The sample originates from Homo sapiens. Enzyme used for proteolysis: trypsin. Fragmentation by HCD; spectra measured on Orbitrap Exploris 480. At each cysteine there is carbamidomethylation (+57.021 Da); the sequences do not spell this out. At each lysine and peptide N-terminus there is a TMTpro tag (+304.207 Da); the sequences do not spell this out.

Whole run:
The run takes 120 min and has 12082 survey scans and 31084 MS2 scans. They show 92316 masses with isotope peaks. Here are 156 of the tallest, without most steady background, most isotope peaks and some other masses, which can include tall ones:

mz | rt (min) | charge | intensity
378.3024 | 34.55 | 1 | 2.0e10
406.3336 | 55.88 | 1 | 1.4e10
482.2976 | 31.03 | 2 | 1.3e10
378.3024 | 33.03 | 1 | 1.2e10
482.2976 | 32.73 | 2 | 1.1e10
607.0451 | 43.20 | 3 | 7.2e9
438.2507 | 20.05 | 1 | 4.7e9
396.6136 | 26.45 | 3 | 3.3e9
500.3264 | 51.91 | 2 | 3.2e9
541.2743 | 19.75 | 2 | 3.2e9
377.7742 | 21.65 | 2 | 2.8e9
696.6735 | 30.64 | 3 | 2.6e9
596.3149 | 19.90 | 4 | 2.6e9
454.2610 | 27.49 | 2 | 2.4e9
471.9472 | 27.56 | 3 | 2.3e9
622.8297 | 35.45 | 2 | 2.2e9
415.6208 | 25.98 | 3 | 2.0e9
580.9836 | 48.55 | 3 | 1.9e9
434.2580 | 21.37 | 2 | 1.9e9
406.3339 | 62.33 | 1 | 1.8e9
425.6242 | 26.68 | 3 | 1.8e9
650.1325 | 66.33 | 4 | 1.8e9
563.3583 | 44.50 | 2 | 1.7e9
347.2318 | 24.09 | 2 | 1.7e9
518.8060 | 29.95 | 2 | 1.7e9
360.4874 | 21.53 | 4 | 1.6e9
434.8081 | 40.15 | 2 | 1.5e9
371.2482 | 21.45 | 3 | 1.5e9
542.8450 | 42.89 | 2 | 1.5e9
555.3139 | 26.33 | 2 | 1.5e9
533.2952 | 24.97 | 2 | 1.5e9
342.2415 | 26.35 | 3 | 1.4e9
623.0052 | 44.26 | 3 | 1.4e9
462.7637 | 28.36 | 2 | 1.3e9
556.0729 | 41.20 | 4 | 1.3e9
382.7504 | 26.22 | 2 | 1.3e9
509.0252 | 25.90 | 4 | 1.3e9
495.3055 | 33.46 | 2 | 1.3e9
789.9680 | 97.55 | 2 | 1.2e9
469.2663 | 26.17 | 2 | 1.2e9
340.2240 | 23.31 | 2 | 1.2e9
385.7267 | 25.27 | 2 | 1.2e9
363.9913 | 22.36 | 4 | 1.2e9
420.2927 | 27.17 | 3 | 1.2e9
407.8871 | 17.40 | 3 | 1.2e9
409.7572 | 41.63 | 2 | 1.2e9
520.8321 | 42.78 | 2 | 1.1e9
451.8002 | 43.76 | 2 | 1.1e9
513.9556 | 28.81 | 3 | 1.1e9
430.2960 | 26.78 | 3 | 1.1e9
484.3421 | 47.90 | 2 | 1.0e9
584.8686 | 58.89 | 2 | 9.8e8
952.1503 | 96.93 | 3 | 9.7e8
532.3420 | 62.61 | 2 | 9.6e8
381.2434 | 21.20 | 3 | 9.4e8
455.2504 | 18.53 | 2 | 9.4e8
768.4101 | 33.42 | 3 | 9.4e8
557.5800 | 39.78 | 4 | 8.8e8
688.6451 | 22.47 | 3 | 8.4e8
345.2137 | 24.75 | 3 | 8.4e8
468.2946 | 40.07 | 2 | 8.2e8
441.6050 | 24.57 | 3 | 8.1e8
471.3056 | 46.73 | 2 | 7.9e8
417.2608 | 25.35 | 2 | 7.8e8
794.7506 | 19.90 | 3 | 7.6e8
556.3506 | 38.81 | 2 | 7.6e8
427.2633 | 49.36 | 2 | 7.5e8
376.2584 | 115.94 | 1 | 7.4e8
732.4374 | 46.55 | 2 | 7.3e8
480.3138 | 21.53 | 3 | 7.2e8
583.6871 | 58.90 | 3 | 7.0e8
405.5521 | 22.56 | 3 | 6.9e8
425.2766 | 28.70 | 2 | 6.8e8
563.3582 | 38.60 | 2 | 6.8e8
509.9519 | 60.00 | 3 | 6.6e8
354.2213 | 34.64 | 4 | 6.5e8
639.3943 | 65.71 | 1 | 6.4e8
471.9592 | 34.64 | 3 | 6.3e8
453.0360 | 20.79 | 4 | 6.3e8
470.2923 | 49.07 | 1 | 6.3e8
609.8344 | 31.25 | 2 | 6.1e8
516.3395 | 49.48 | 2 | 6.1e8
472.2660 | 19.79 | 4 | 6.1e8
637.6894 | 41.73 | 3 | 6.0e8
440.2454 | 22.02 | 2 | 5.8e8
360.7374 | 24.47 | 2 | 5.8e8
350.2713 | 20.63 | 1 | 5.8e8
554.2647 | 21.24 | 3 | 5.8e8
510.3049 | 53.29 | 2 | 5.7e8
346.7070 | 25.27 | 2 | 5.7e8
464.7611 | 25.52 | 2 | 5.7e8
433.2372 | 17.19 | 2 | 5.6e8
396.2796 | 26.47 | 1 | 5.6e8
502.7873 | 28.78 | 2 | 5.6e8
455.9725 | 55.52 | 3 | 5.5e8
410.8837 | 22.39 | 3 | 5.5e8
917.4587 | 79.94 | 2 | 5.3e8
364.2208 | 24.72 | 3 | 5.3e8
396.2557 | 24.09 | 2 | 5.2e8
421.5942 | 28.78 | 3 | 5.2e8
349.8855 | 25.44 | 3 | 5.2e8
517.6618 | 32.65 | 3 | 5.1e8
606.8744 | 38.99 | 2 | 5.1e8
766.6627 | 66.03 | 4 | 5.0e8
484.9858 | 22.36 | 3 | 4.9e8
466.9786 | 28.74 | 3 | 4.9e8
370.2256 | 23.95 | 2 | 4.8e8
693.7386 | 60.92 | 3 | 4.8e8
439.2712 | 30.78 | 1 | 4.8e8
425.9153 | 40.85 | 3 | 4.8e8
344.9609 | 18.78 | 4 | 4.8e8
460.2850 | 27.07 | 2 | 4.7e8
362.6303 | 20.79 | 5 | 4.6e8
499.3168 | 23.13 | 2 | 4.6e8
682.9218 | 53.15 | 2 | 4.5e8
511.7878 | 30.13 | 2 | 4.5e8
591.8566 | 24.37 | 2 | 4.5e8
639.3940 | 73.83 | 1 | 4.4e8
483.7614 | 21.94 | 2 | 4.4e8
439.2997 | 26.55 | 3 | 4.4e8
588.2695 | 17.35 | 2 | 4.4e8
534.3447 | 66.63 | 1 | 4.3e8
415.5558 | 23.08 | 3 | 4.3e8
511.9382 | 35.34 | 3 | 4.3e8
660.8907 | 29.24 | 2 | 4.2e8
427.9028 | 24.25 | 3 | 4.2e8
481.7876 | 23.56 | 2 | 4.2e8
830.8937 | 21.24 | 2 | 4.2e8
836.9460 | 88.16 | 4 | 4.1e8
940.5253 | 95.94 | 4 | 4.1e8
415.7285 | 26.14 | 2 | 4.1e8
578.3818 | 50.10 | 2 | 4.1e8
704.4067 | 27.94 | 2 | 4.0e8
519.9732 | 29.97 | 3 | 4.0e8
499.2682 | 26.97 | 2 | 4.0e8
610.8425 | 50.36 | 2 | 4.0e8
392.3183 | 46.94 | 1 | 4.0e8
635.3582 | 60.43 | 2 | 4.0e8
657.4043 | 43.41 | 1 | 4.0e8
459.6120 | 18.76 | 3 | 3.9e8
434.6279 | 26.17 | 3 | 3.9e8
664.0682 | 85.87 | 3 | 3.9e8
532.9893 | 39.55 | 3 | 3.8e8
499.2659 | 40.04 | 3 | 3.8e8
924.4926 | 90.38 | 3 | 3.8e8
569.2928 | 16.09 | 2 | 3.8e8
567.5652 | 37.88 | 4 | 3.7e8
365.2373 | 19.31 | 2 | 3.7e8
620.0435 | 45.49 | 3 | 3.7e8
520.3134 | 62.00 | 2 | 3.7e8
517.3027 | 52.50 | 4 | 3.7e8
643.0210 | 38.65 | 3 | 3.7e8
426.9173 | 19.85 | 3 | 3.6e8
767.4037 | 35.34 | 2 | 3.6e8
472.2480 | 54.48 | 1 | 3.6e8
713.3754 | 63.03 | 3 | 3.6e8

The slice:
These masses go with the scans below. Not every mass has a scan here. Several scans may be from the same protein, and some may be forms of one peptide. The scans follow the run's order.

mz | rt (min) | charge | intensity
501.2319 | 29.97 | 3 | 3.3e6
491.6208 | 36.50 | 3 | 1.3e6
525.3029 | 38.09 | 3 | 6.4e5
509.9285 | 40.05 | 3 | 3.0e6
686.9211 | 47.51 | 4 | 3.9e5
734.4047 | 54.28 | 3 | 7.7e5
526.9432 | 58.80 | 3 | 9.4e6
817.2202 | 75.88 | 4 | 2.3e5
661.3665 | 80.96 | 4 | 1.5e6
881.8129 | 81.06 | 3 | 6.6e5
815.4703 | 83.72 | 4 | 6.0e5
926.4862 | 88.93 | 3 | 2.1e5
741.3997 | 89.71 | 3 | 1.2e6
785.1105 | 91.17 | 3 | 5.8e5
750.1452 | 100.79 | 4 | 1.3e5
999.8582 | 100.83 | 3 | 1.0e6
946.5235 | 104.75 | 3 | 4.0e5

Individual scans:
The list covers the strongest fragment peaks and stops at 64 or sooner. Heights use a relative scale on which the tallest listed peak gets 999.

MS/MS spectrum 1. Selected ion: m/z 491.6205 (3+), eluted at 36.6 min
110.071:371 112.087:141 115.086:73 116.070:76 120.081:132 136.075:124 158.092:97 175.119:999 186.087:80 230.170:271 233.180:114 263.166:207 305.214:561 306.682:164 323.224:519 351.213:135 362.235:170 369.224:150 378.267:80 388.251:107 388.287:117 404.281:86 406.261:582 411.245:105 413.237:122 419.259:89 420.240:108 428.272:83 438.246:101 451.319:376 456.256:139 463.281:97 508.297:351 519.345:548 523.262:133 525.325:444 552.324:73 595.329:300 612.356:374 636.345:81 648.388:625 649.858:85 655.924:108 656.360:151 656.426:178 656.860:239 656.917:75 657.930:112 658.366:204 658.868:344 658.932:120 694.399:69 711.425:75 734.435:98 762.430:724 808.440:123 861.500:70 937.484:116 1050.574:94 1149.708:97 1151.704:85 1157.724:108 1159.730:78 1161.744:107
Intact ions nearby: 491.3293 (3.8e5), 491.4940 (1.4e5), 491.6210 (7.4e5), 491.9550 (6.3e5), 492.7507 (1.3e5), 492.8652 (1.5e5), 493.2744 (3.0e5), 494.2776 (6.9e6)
Interpreted peaks: 175.12: y1 +R, 428.27: y3 +PR, 525.33: y4 +P, 263.17: y4^2, 612.36: y5 +S, 306.68: y5^2, 711.43: y6 +V, 413.24: y7^2 +N, 406.26: b1 +T, 519.35: b2 +L, 648.39: b3 +E, 762.43: b4 +N, 861.50: b5 +V, 158.09: y1-NH3, 411.25: y3-NH3, 508.30: y4-NH3, 595.33: y5-NH3, 694.40: y6-NH3, 808.44: y7-NH3, 937.48: y8-NH3, 1050.57: y9-NH3, 378.27: a1, 734.44: a4, 351.21: internal PPR, 438.25: internal SPPR, 112.09: imm. R-NH3, 305.21: whole tag
Proposed peptides: {"TLENVSPPRR": "almost certain"}

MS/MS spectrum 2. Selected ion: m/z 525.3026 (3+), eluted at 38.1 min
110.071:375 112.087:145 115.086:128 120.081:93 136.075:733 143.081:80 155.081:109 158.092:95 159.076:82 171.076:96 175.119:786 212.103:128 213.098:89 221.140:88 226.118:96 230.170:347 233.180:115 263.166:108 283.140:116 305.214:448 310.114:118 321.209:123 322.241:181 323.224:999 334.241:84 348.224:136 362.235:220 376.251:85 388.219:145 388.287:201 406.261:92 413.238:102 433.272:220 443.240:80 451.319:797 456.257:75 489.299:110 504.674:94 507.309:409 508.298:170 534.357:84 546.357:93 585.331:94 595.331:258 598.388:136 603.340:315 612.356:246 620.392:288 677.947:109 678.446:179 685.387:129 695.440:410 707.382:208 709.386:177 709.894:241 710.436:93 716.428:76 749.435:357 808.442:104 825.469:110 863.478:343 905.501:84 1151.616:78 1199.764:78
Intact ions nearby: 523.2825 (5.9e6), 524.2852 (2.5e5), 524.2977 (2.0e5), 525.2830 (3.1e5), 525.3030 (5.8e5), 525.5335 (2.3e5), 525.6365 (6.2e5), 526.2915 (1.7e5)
Relative to scan 1, this peptide measures about 101.05 Da heavier. Recurring here: that scan's b1, y1, y4^2, y5 and y7^2. Shifted by that mass: scan 1's b2 to 620.39 (b3 here), b3 to 749.44 (b4 here), b4 to 863.48 (b5 here).
Interpreted peaks: 175.12: y1 +R, 263.17: y4^2 +PPR, 612.36: y5 +S, 825.47: y7 +NV, 413.24: y7^2, 406.26: b1 +T, 507.31: b2 +T, 620.39: b3 +L, 749.44: b4 +E, 863.48: b5 +N, 158.09: y1-NH3, 508.30: y4-NH3, 595.33: y5-NH3, 808.44: y7-NH3, 1151.62: y10-NH3, 489.30: b2-H2O, 112.09: imm. R-NH3, 305.21: whole tag
Proposed peptides: {"TTLENVSPPRR": "almost certain"}

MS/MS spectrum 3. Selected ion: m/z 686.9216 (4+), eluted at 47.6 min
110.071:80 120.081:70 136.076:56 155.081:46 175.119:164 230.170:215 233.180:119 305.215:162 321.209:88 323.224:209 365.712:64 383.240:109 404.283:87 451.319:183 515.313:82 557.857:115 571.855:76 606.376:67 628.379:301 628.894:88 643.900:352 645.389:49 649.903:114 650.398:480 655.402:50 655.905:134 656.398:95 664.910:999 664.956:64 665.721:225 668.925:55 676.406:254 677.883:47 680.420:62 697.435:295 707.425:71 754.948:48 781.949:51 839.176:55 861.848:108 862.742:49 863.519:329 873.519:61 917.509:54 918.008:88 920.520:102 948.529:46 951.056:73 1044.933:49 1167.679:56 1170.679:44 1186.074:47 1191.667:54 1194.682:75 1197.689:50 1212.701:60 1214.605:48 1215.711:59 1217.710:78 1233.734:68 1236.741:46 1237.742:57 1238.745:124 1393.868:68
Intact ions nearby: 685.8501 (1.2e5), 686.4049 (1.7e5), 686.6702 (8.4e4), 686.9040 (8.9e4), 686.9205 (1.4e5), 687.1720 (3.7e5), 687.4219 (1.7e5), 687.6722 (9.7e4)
Interpreted peaks: 451.32: y1 +K, 668.93: y7^2, 1393.87: y8 +G, 697.44: y8^2, 754.95: y9^2 +N[Deamidated], 404.28: b1 +V, 606.38: b3 +TT, 707.43: b4 +T, 676.41: b7^2 +PKN[Deamidated], 781.95: b10^2 +GPG, 305.22: whole tag
Proposed peptides: {"VTTTPKN[Deamidated]GPGPTKTK": "almost certain"}

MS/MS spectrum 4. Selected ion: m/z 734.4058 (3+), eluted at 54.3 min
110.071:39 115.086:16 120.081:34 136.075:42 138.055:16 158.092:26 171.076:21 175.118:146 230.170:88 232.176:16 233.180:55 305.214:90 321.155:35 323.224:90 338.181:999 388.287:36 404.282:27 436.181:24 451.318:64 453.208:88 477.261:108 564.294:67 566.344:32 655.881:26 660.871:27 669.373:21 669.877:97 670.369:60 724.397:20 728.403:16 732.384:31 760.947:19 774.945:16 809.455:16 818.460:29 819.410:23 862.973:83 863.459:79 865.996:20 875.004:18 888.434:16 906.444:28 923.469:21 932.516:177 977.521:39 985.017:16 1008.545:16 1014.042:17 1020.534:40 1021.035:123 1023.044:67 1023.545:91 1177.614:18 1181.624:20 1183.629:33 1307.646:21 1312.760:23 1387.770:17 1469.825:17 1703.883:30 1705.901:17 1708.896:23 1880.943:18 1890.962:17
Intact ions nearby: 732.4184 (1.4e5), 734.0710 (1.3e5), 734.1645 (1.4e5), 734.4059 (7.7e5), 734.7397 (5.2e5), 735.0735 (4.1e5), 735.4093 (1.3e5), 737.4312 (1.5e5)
Interpreted peaks: 175.12: y1 +R, 338.18: y2 +Y, 453.21: y3 +N[Deamidated], 863.46: y7, 1469.83: y10 +SSK, 862.97: y13^2 +SPA, 477.26: b2 +GD, 564.29: b3 +S, 732.38: b5 +PA, 819.41: b6 +S, 906.44: b7 +S, 669.88: b8^2 +K, 774.95: b10^2 +PI, 818.46: b11^2 +S, 875.00: b12^2 +I, 932.52: b13^2 +N[Deamidated], 1014.04: b14^2 +Y, 158.09: y1-NH3, 321.16: y2-NH3, 436.18: y3-NH3, 888.43: b7-H2O, 660.87: b8-H2O^2, 809.46: b11-H2O^2, 866.00: b12-H2O^2, 728.40: precursor-H2O^3, 136.08: imm. Y, 305.21: whole tag
Proposed peptides: {"GDSPASSKPISIN[Deamidated]YR": "almost certain"}

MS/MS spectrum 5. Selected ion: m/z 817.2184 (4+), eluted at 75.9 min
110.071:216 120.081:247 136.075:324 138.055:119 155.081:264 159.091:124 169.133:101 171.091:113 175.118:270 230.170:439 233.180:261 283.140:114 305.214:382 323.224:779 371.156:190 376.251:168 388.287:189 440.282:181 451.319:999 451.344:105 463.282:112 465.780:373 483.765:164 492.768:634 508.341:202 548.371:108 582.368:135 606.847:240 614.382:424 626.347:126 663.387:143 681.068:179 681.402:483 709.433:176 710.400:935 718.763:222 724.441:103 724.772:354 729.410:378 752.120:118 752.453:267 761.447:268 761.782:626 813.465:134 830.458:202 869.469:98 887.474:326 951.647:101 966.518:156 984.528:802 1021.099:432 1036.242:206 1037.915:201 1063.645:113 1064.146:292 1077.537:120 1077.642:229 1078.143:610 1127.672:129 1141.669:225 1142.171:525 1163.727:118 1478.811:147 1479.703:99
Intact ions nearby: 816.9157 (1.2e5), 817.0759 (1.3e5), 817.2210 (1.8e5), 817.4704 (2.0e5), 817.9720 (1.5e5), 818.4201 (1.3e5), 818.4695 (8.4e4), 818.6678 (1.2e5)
Interpreted peaks: 451.32: y1 +K, 614.38: y2 +Y, 729.41: y3 +D, 830.46: y4 +T, 887.47: y5 +G, 984.53: y6 +P, 492.77: y6^2, 951.65: b3 +TIK, 1163.73: b5 +PD, 582.37: b5^2, 1021.10: b13^2, 681.07: b13^3, 1077.64: b14^2 +L, 718.76: b14^3, 1141.67: b15^2 +Q, 761.45: b15^3, 869.47: y5-H2O, 966.52: y6-H2O, 483.77: y6-H2O^2, 1478.81: y11-H2O, 283.14: internal QPG, 371.16: internal PGTD, 136.08: imm. Y, 305.21: whole tag, 761.78: b15^3 M+1, 1142.17: b15^2 M+1
Proposed peptides: {"TIKPDVRSYTITGLQPGTDYK": "almost certain"}

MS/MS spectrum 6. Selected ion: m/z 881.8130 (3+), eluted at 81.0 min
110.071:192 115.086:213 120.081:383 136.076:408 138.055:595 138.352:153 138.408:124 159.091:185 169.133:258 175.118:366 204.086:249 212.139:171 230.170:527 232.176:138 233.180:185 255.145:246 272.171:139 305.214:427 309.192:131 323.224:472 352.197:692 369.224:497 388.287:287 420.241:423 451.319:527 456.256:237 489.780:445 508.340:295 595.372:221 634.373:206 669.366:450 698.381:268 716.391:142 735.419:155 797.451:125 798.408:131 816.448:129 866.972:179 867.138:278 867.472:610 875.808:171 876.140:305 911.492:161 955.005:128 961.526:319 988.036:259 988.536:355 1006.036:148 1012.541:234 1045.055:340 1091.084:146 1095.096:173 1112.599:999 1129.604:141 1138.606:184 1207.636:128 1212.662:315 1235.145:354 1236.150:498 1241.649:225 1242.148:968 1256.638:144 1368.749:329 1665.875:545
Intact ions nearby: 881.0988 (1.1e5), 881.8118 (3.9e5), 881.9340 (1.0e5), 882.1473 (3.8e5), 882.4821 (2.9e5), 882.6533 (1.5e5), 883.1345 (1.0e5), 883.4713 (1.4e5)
Interpreted peaks: 175.12: y1 +R, 272.17: y2 +P, 369.22: y3 +P, 456.26: y4 +S, 669.37: y6 +NV, 798.41: y7 +E, 911.49: y8 +L, 1012.54: y9 +T, 1212.66: y11 +VT, 1368.75: y13 +GV, 1665.88: y16 +PAQ[Deamidated], 955.01: y18^2 +SR, 1112.60: y21^2 +TLT, 420.24: b1 +D, 634.37: b3 +TL, 735.42: b4 +T, 489.78: b6^2 +SR, 716.39: b11^2, 816.45: b13^2 +VT, 866.97: b14^2 +T, 988.04: b16^2 +LE, 1045.06: b17^2 +N, 255.15: y2-NH3, 352.20: y3-NH3, 961.53: b6-NH3, 875.81: precursor-H2O^3, 876.14: precursor-NH3^3, 305.21: whole tag, 988.54: b16^2 M+1
Proposed peptides: {"DTLTSRPAQ[Deamidated]GVVTTLENVSPPR": "highly likely"}

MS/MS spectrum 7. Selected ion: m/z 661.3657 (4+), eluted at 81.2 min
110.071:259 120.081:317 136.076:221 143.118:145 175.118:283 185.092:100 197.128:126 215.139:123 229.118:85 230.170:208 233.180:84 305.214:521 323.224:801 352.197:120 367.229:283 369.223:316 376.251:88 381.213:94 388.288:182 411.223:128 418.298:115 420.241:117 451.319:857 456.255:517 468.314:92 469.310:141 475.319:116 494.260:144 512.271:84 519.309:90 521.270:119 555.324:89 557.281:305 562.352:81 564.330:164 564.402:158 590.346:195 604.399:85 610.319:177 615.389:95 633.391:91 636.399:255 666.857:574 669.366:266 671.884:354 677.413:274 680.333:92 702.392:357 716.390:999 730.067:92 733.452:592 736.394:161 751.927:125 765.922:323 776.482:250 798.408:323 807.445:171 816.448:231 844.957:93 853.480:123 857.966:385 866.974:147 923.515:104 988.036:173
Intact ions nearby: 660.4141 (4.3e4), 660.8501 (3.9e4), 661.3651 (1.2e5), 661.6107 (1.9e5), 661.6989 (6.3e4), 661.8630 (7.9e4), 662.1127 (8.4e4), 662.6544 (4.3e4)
Against scan 6, this peptide measures about 0.98 Da lighter. Recurring here: scan 6's b1, y1, y3, y4, y6 and y7.
Interpreted peaks: 175.12: y1 +R, 369.22: y3 +PP, 456.26: y4 +S, 555.32: y5 +V, 669.37: y6 +N, 798.41: y7 +E, 420.24: b1 +D, 352.20: y3-NH3, 807.45: b13-NH3^2, 857.97: b14-NH3^2, 305.21: whole tag
Proposed peptides: {"DTLTSRPAQGVVTTLENVSPPR": "highly likely"}

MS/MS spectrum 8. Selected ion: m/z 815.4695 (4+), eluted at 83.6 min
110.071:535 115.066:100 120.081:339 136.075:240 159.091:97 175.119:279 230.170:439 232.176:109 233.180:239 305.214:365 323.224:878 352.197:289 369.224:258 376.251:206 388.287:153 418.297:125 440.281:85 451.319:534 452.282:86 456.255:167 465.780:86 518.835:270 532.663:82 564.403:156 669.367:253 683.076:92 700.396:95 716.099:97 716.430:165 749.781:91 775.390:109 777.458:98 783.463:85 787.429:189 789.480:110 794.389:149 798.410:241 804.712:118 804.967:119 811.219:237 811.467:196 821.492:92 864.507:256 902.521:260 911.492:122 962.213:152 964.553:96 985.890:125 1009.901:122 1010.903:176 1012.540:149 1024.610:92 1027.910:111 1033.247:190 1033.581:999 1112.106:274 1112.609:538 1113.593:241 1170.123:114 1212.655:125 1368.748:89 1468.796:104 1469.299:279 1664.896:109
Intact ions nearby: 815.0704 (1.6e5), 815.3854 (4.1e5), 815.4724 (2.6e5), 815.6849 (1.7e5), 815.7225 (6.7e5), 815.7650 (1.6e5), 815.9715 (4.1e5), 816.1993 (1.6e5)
Compared with scan 7, this peptide measures about 616.42 Da heavier. Recurring here: scan 7's y1, y3, y4, y6 and y7.
Interpreted peaks: 175.12: y1 +R, 369.22: y3 +PP, 456.26: y4 +S, 669.37: y6 +NV, 798.41: y7 +E, 911.49: y8 +L, 1012.54: y9 +T, 1113.59: y10 +T, 1212.66: y11 +V, 1368.75: y13 +GV, 1664.90: y16 +PAQ, 1112.11: y21^2, 376.25: b1 +A, 518.84: b4^2 +LKD, 683.08: b14^3, 716.10: b15^3 +V, 749.78: b16^3 +T, 783.46: b17^3 +T, 352.20: y3-NH3, 789.48: b9-NH3^2, 811.22: precursor-NH3^4, 305.21: whole tag, 716.43: b15^3 M+1, 811.47: precursor-NH3^4 M+1, 1112.61: y21^2 M+1
Proposed peptides: {"ALKDTLTSRPAQGVVTTLENVSPPR": "almost certain"}

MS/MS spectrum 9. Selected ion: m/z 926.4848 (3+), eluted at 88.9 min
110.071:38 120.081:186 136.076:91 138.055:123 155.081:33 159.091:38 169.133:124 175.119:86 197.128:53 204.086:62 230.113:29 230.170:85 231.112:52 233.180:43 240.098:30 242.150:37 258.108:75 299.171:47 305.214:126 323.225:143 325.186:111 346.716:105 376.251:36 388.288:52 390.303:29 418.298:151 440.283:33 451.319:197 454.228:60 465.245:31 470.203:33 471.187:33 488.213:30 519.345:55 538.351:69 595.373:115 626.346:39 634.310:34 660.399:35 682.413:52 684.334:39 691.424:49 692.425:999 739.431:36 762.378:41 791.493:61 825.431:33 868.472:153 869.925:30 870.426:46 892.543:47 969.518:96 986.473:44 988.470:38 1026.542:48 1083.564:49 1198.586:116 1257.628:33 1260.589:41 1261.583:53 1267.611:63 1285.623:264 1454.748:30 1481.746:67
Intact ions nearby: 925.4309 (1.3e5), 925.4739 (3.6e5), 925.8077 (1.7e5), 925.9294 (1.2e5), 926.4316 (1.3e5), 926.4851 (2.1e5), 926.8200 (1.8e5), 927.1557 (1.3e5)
Interpreted peaks: 451.32: y1 +K, 538.35: y2 +S, 595.37: y3 +G, 692.43: y4 +P, 346.72: y4^2, 791.49: y5 +V, 892.54: y6 +T, 418.30: b1 +I, 519.35: b2 +T, 682.41: b3 +Y, 739.43: b4 +G, 868.47: b5 +E, 969.52: b6 +T, 1026.54: b7 +G, 1083.56: b8 +G, 1198.59: b9 +N[Deamidated], 1285.62: b10 +S, 1481.75: b12 +PV, 1267.61: b10-H2O, 390.30: a1, 1257.63: a10, 155.08: internal PG, 169.13: internal PV-CO, 197.13: internal PV, 230.11: internal QE-CO, 240.10: internal QE-H2O, 258.11: internal QE, 325.19: internal PVQ, 454.23: internal PVQE, 120.08: imm. F, 136.08: imm. Y, 305.21: whole tag
Proposed peptides: {"ITYGETGGN[Deamidated]SPVQEFTVPGSK": "almost certain"}

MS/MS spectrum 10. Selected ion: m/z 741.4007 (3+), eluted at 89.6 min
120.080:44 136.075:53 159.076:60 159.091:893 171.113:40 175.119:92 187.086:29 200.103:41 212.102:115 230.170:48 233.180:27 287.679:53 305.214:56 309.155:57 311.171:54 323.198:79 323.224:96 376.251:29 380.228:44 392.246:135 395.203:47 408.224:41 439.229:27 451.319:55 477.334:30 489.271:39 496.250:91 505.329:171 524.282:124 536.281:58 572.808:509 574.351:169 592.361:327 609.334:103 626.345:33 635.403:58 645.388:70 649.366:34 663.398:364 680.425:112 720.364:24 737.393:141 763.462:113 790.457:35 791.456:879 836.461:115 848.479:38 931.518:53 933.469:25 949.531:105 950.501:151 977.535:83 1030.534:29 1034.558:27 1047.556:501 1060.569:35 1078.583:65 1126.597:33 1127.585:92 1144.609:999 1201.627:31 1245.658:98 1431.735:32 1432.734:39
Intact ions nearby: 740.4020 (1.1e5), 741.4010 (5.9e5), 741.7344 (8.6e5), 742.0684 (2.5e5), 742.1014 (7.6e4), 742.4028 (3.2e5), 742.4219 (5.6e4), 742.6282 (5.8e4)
Interpreted peaks: 175.12: y1 +R, 395.20: y3 +GY, 496.25: y4 +T, 609.33: y5 +L, 737.39: y6 +Q, 836.46: y7 +V, 950.50: y8 +N, 1047.56: y9 +P, 524.28: y9^2, 1144.61: y10 +P, 572.81: y10^2, 1245.66: y11 +T, 1431.74: y12 +W, 392.25: b1 +S, 505.33: b2 +L, 592.36: b3 +S, 663.40: b4 +A, 791.46: b5 +Q, 977.54: b6 +W, 1078.58: b7 +T, 720.36: y6-NH3, 933.47: y8-NH3, 1030.53: y9-NH3, 1126.60: y10-H2O, 1127.59: y10-NH3, 574.35: b3-H2O, 645.39: b4-H2O, 1060.57: b7-H2O, 477.33: a2, 635.40: a4, 763.46: a5, 159.08: internal SA, 200.10: internal AQ, 212.10: internal PN, 309.16: internal PPN, 311.17: internal PNV, 408.22: internal PPNV, 439.23: internal PNVQ, 536.28: internal PPNVQ, 649.37: internal PPNVQL, 136.08: imm. Y, 159.09: imm. W, 305.21: whole tag, 1432.73: y12 M+1
Proposed peptides: {"SLSAQWTPPNVQLTGYR": "almost certain"}

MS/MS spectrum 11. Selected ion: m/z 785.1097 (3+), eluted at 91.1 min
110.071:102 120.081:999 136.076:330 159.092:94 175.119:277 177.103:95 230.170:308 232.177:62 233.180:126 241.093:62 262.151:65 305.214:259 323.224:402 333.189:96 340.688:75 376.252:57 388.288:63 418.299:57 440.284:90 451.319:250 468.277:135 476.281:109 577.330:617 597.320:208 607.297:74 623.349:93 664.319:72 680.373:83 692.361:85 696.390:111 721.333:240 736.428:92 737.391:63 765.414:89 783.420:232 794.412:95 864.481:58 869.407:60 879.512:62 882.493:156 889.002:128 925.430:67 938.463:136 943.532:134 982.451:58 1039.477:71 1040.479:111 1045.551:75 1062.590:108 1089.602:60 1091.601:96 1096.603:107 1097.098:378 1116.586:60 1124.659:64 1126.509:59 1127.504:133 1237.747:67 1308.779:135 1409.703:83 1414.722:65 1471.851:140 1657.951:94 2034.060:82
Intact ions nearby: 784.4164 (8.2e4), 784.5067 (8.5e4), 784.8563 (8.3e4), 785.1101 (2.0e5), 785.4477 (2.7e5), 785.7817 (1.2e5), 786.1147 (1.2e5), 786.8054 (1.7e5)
Interpreted peaks: 175.12: y1 +R, 262.15: y2 +S, 476.28: y4 +LT, 577.33: y5 +T, 692.36: y6 +D, 1124.66: y7 +K, 1237.75: y8 +L, 1308.78: y9 +A, 1471.85: y10 +Y, 736.43: y10^2, 1657.95: y12 +SV, 943.53: y14^2 +EV, 468.28: b1 +Y, 597.32: b2 +E, 696.39: b3 +V, 783.42: b4 +S, 882.49: b5 +V, 1045.55: b6 +Y, 1116.59: b7 +A, 889.00: b10^2 +LKD, 765.41: b4-H2O, 864.48: b5-H2O, 440.28: a1, 136.08: imm. Y, 305.21: whole tag
Proposed peptides: {"YEVSVYALKDTLTSR": "almost certain"}

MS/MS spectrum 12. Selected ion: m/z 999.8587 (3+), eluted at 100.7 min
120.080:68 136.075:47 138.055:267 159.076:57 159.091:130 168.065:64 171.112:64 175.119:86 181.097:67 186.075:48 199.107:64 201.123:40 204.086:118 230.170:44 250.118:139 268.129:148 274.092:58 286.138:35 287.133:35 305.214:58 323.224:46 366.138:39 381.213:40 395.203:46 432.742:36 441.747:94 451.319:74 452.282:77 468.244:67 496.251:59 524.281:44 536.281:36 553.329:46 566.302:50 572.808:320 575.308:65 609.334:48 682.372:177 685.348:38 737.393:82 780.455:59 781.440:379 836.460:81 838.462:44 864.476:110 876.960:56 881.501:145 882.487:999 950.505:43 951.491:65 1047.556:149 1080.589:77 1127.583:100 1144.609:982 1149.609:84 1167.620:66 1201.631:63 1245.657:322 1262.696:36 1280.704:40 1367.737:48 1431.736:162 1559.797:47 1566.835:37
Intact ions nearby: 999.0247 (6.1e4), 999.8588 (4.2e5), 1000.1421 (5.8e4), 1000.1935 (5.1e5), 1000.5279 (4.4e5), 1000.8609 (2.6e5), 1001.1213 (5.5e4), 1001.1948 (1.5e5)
Against scan 10, this peptide measures about 775.37 Da heavier. The peaks in common include scan 10's y7, y8, y9, y9^2, y10, y10^2, y11 and y12. Moved by the same mass: scan 10's b1 to 1167.62 (b8 here), b2 to 1280.70 (b9 here), b3 to 1367.74 (b10 here), b5 to 1566.84 (b12 here).
Interpreted peaks: 175.12: y1 +R, 395.20: y3 +GY, 496.25: y4 +T, 609.33: y5 +L, 737.39: y6 +Q, 836.46: y7 +V, 950.51: y8 +N, 1047.56: y9 +P, 524.28: y9^2, 1144.61: y10 +P, 572.81: y10^2, 1245.66: y11 +T, 1431.74: y12 +W, 1559.80: y13 +Q, 452.28: b1 +F, 553.33: b2 +T, 682.37: b3 +Q[Deamidated], 781.44: b4 +V, 882.49: b5 +T, 1080.59: b7 +PT, 1167.62: b8 +S, 1280.70: b9 +L, 1367.74: b10 +S, 1566.84: b12 +AQ, 1127.58: y10-NH3, 864.48: b5-H2O, 1149.61: b8-H2O, 1262.70: b9-H2O, 159.08: internal SA, 171.11: internal TP-CO, 181.10: internal TP-H2O, 199.11: internal TP, 201.12: internal VT, 268.13: internal PTS-H2O, 286.14: internal PTS, 287.13: internal SAQ, 536.28: internal PPNVQ, 120.08: imm. F, 136.08: imm. Y, 159.09: imm. W, 305.21: whole tag
Proposed peptides: {"FTQ[Deamidated]VTPTSLSAQWTPPNVQLTGYR": "almost certain"}

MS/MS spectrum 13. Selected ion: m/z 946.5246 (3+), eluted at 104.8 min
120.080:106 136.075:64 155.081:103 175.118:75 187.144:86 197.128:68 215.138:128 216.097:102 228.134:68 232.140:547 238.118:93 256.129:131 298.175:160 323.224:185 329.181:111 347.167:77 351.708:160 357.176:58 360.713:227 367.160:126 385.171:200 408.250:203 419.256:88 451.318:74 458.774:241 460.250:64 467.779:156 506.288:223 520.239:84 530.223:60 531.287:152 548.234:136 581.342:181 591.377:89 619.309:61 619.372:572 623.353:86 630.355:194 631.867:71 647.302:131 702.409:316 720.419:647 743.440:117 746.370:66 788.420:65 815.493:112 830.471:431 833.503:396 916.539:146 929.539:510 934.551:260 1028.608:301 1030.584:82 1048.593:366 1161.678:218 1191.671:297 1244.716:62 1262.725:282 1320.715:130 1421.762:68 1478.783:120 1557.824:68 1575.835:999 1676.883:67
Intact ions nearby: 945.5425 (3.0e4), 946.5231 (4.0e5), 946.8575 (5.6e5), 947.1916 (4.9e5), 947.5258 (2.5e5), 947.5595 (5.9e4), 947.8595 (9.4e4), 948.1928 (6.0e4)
Interpreted peaks: 175.12: y1 +R, 232.14: y2 +G, 347.17: y3 +N[Deamidated], 460.25: y4 +L, 531.29: y5 +A, 630.36: y6 +V, 743.44: y7 +I, 830.47: y8 +S, 929.54: y9 +V, 1028.61: y10 +V, 1191.67: y11 +Y, 1320.72: y12 +E, 1421.76: y13 +T, 1478.78: y14 +G, 1575.84: y15 +P, 788.42: y15^2, 1676.88: y16 +T, 419.26: b1 +N, 506.29: b2 +S, 619.37: b3 +I, 720.42: b4 +T, 833.50: b5 +L, 934.55: b6 +T, 1048.59: b7 +N, 1161.68: b8 +L, 1262.73: b9 +T, 1557.82: y15-H2O, 702.41: b4-H2O, 815.49: b5-H2O, 916.54: b6-H2O, 1030.58: b7-H2O, 1244.72: b9-H2O, 591.38: a3, 155.08: internal PG, 187.14: internal IT-CO, 197.13: internal IT-H2O, 215.14: internal IT, 216.10: internal TN, 228.13: internal NL, 238.12: internal TPG-H2O, 256.13: internal TPG, 329.18: internal LTN, 357.18: internal TPGT, 385.17: internal PGTE, 548.23: internal PGTEY, 647.30: internal PGTEYV, 136.08: imm. Y
Proposed peptides: {"NSITLTNLTPGTEYVVSIVALN[Deamidated]GR": "almost certain"}

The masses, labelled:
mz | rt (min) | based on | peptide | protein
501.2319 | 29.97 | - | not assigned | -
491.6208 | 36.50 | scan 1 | TLENVSPPRR | FN1
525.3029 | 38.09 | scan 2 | TTLENVSPPRR | FN1
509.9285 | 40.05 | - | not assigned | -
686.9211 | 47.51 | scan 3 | VTTTPKN[Deamidated]GPGPTKTK | FN1
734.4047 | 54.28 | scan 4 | GDSPASSKPISIN[Deamidated]YR | FN1
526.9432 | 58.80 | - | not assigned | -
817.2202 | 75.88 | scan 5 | TIKPDVRSYTITGLQPGTDYK | FN1
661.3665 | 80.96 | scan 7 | DTLTSRPAQGVVTTLENVSPPR | FN1
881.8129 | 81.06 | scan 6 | DTLTSRPAQ[Deamidated]GVVTTLENVSPPR | FN1
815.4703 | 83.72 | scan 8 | ALKDTLTSRPAQGVVTTLENVSPPR | FN1
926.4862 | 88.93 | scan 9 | ITYGETGGN[Deamidated]SPVQEFTVPGSK | FN1
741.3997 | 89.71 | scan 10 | SLSAQWTPPNVQLTGYR | FN1
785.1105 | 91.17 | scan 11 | YEVSVYALKDTLTSR | FN1
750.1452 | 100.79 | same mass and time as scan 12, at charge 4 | FTQ[Deamidated]VTPTSLSAQWTPPNVQLTGYR | FN1
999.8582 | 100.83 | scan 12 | FTQ[Deamidated]VTPTSLSAQWTPPNVQLTGYR | FN1
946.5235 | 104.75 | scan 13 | NSITLTNLTPGTEYVVSIVALN[Deamidated]GR | FN1

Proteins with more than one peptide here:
- Scans 1, 2, 3, 4, 5, 6, 7, 8, 9, 10, 11, 12 and 13: 12 peptides of Fibronectin (FN1, P02751). These scans cover residues 1502-1525, 1571-1591, 1616-1630, 1665-1679, 1821-1844, 1879-1910 and 1951-1971 of its 2477 residues.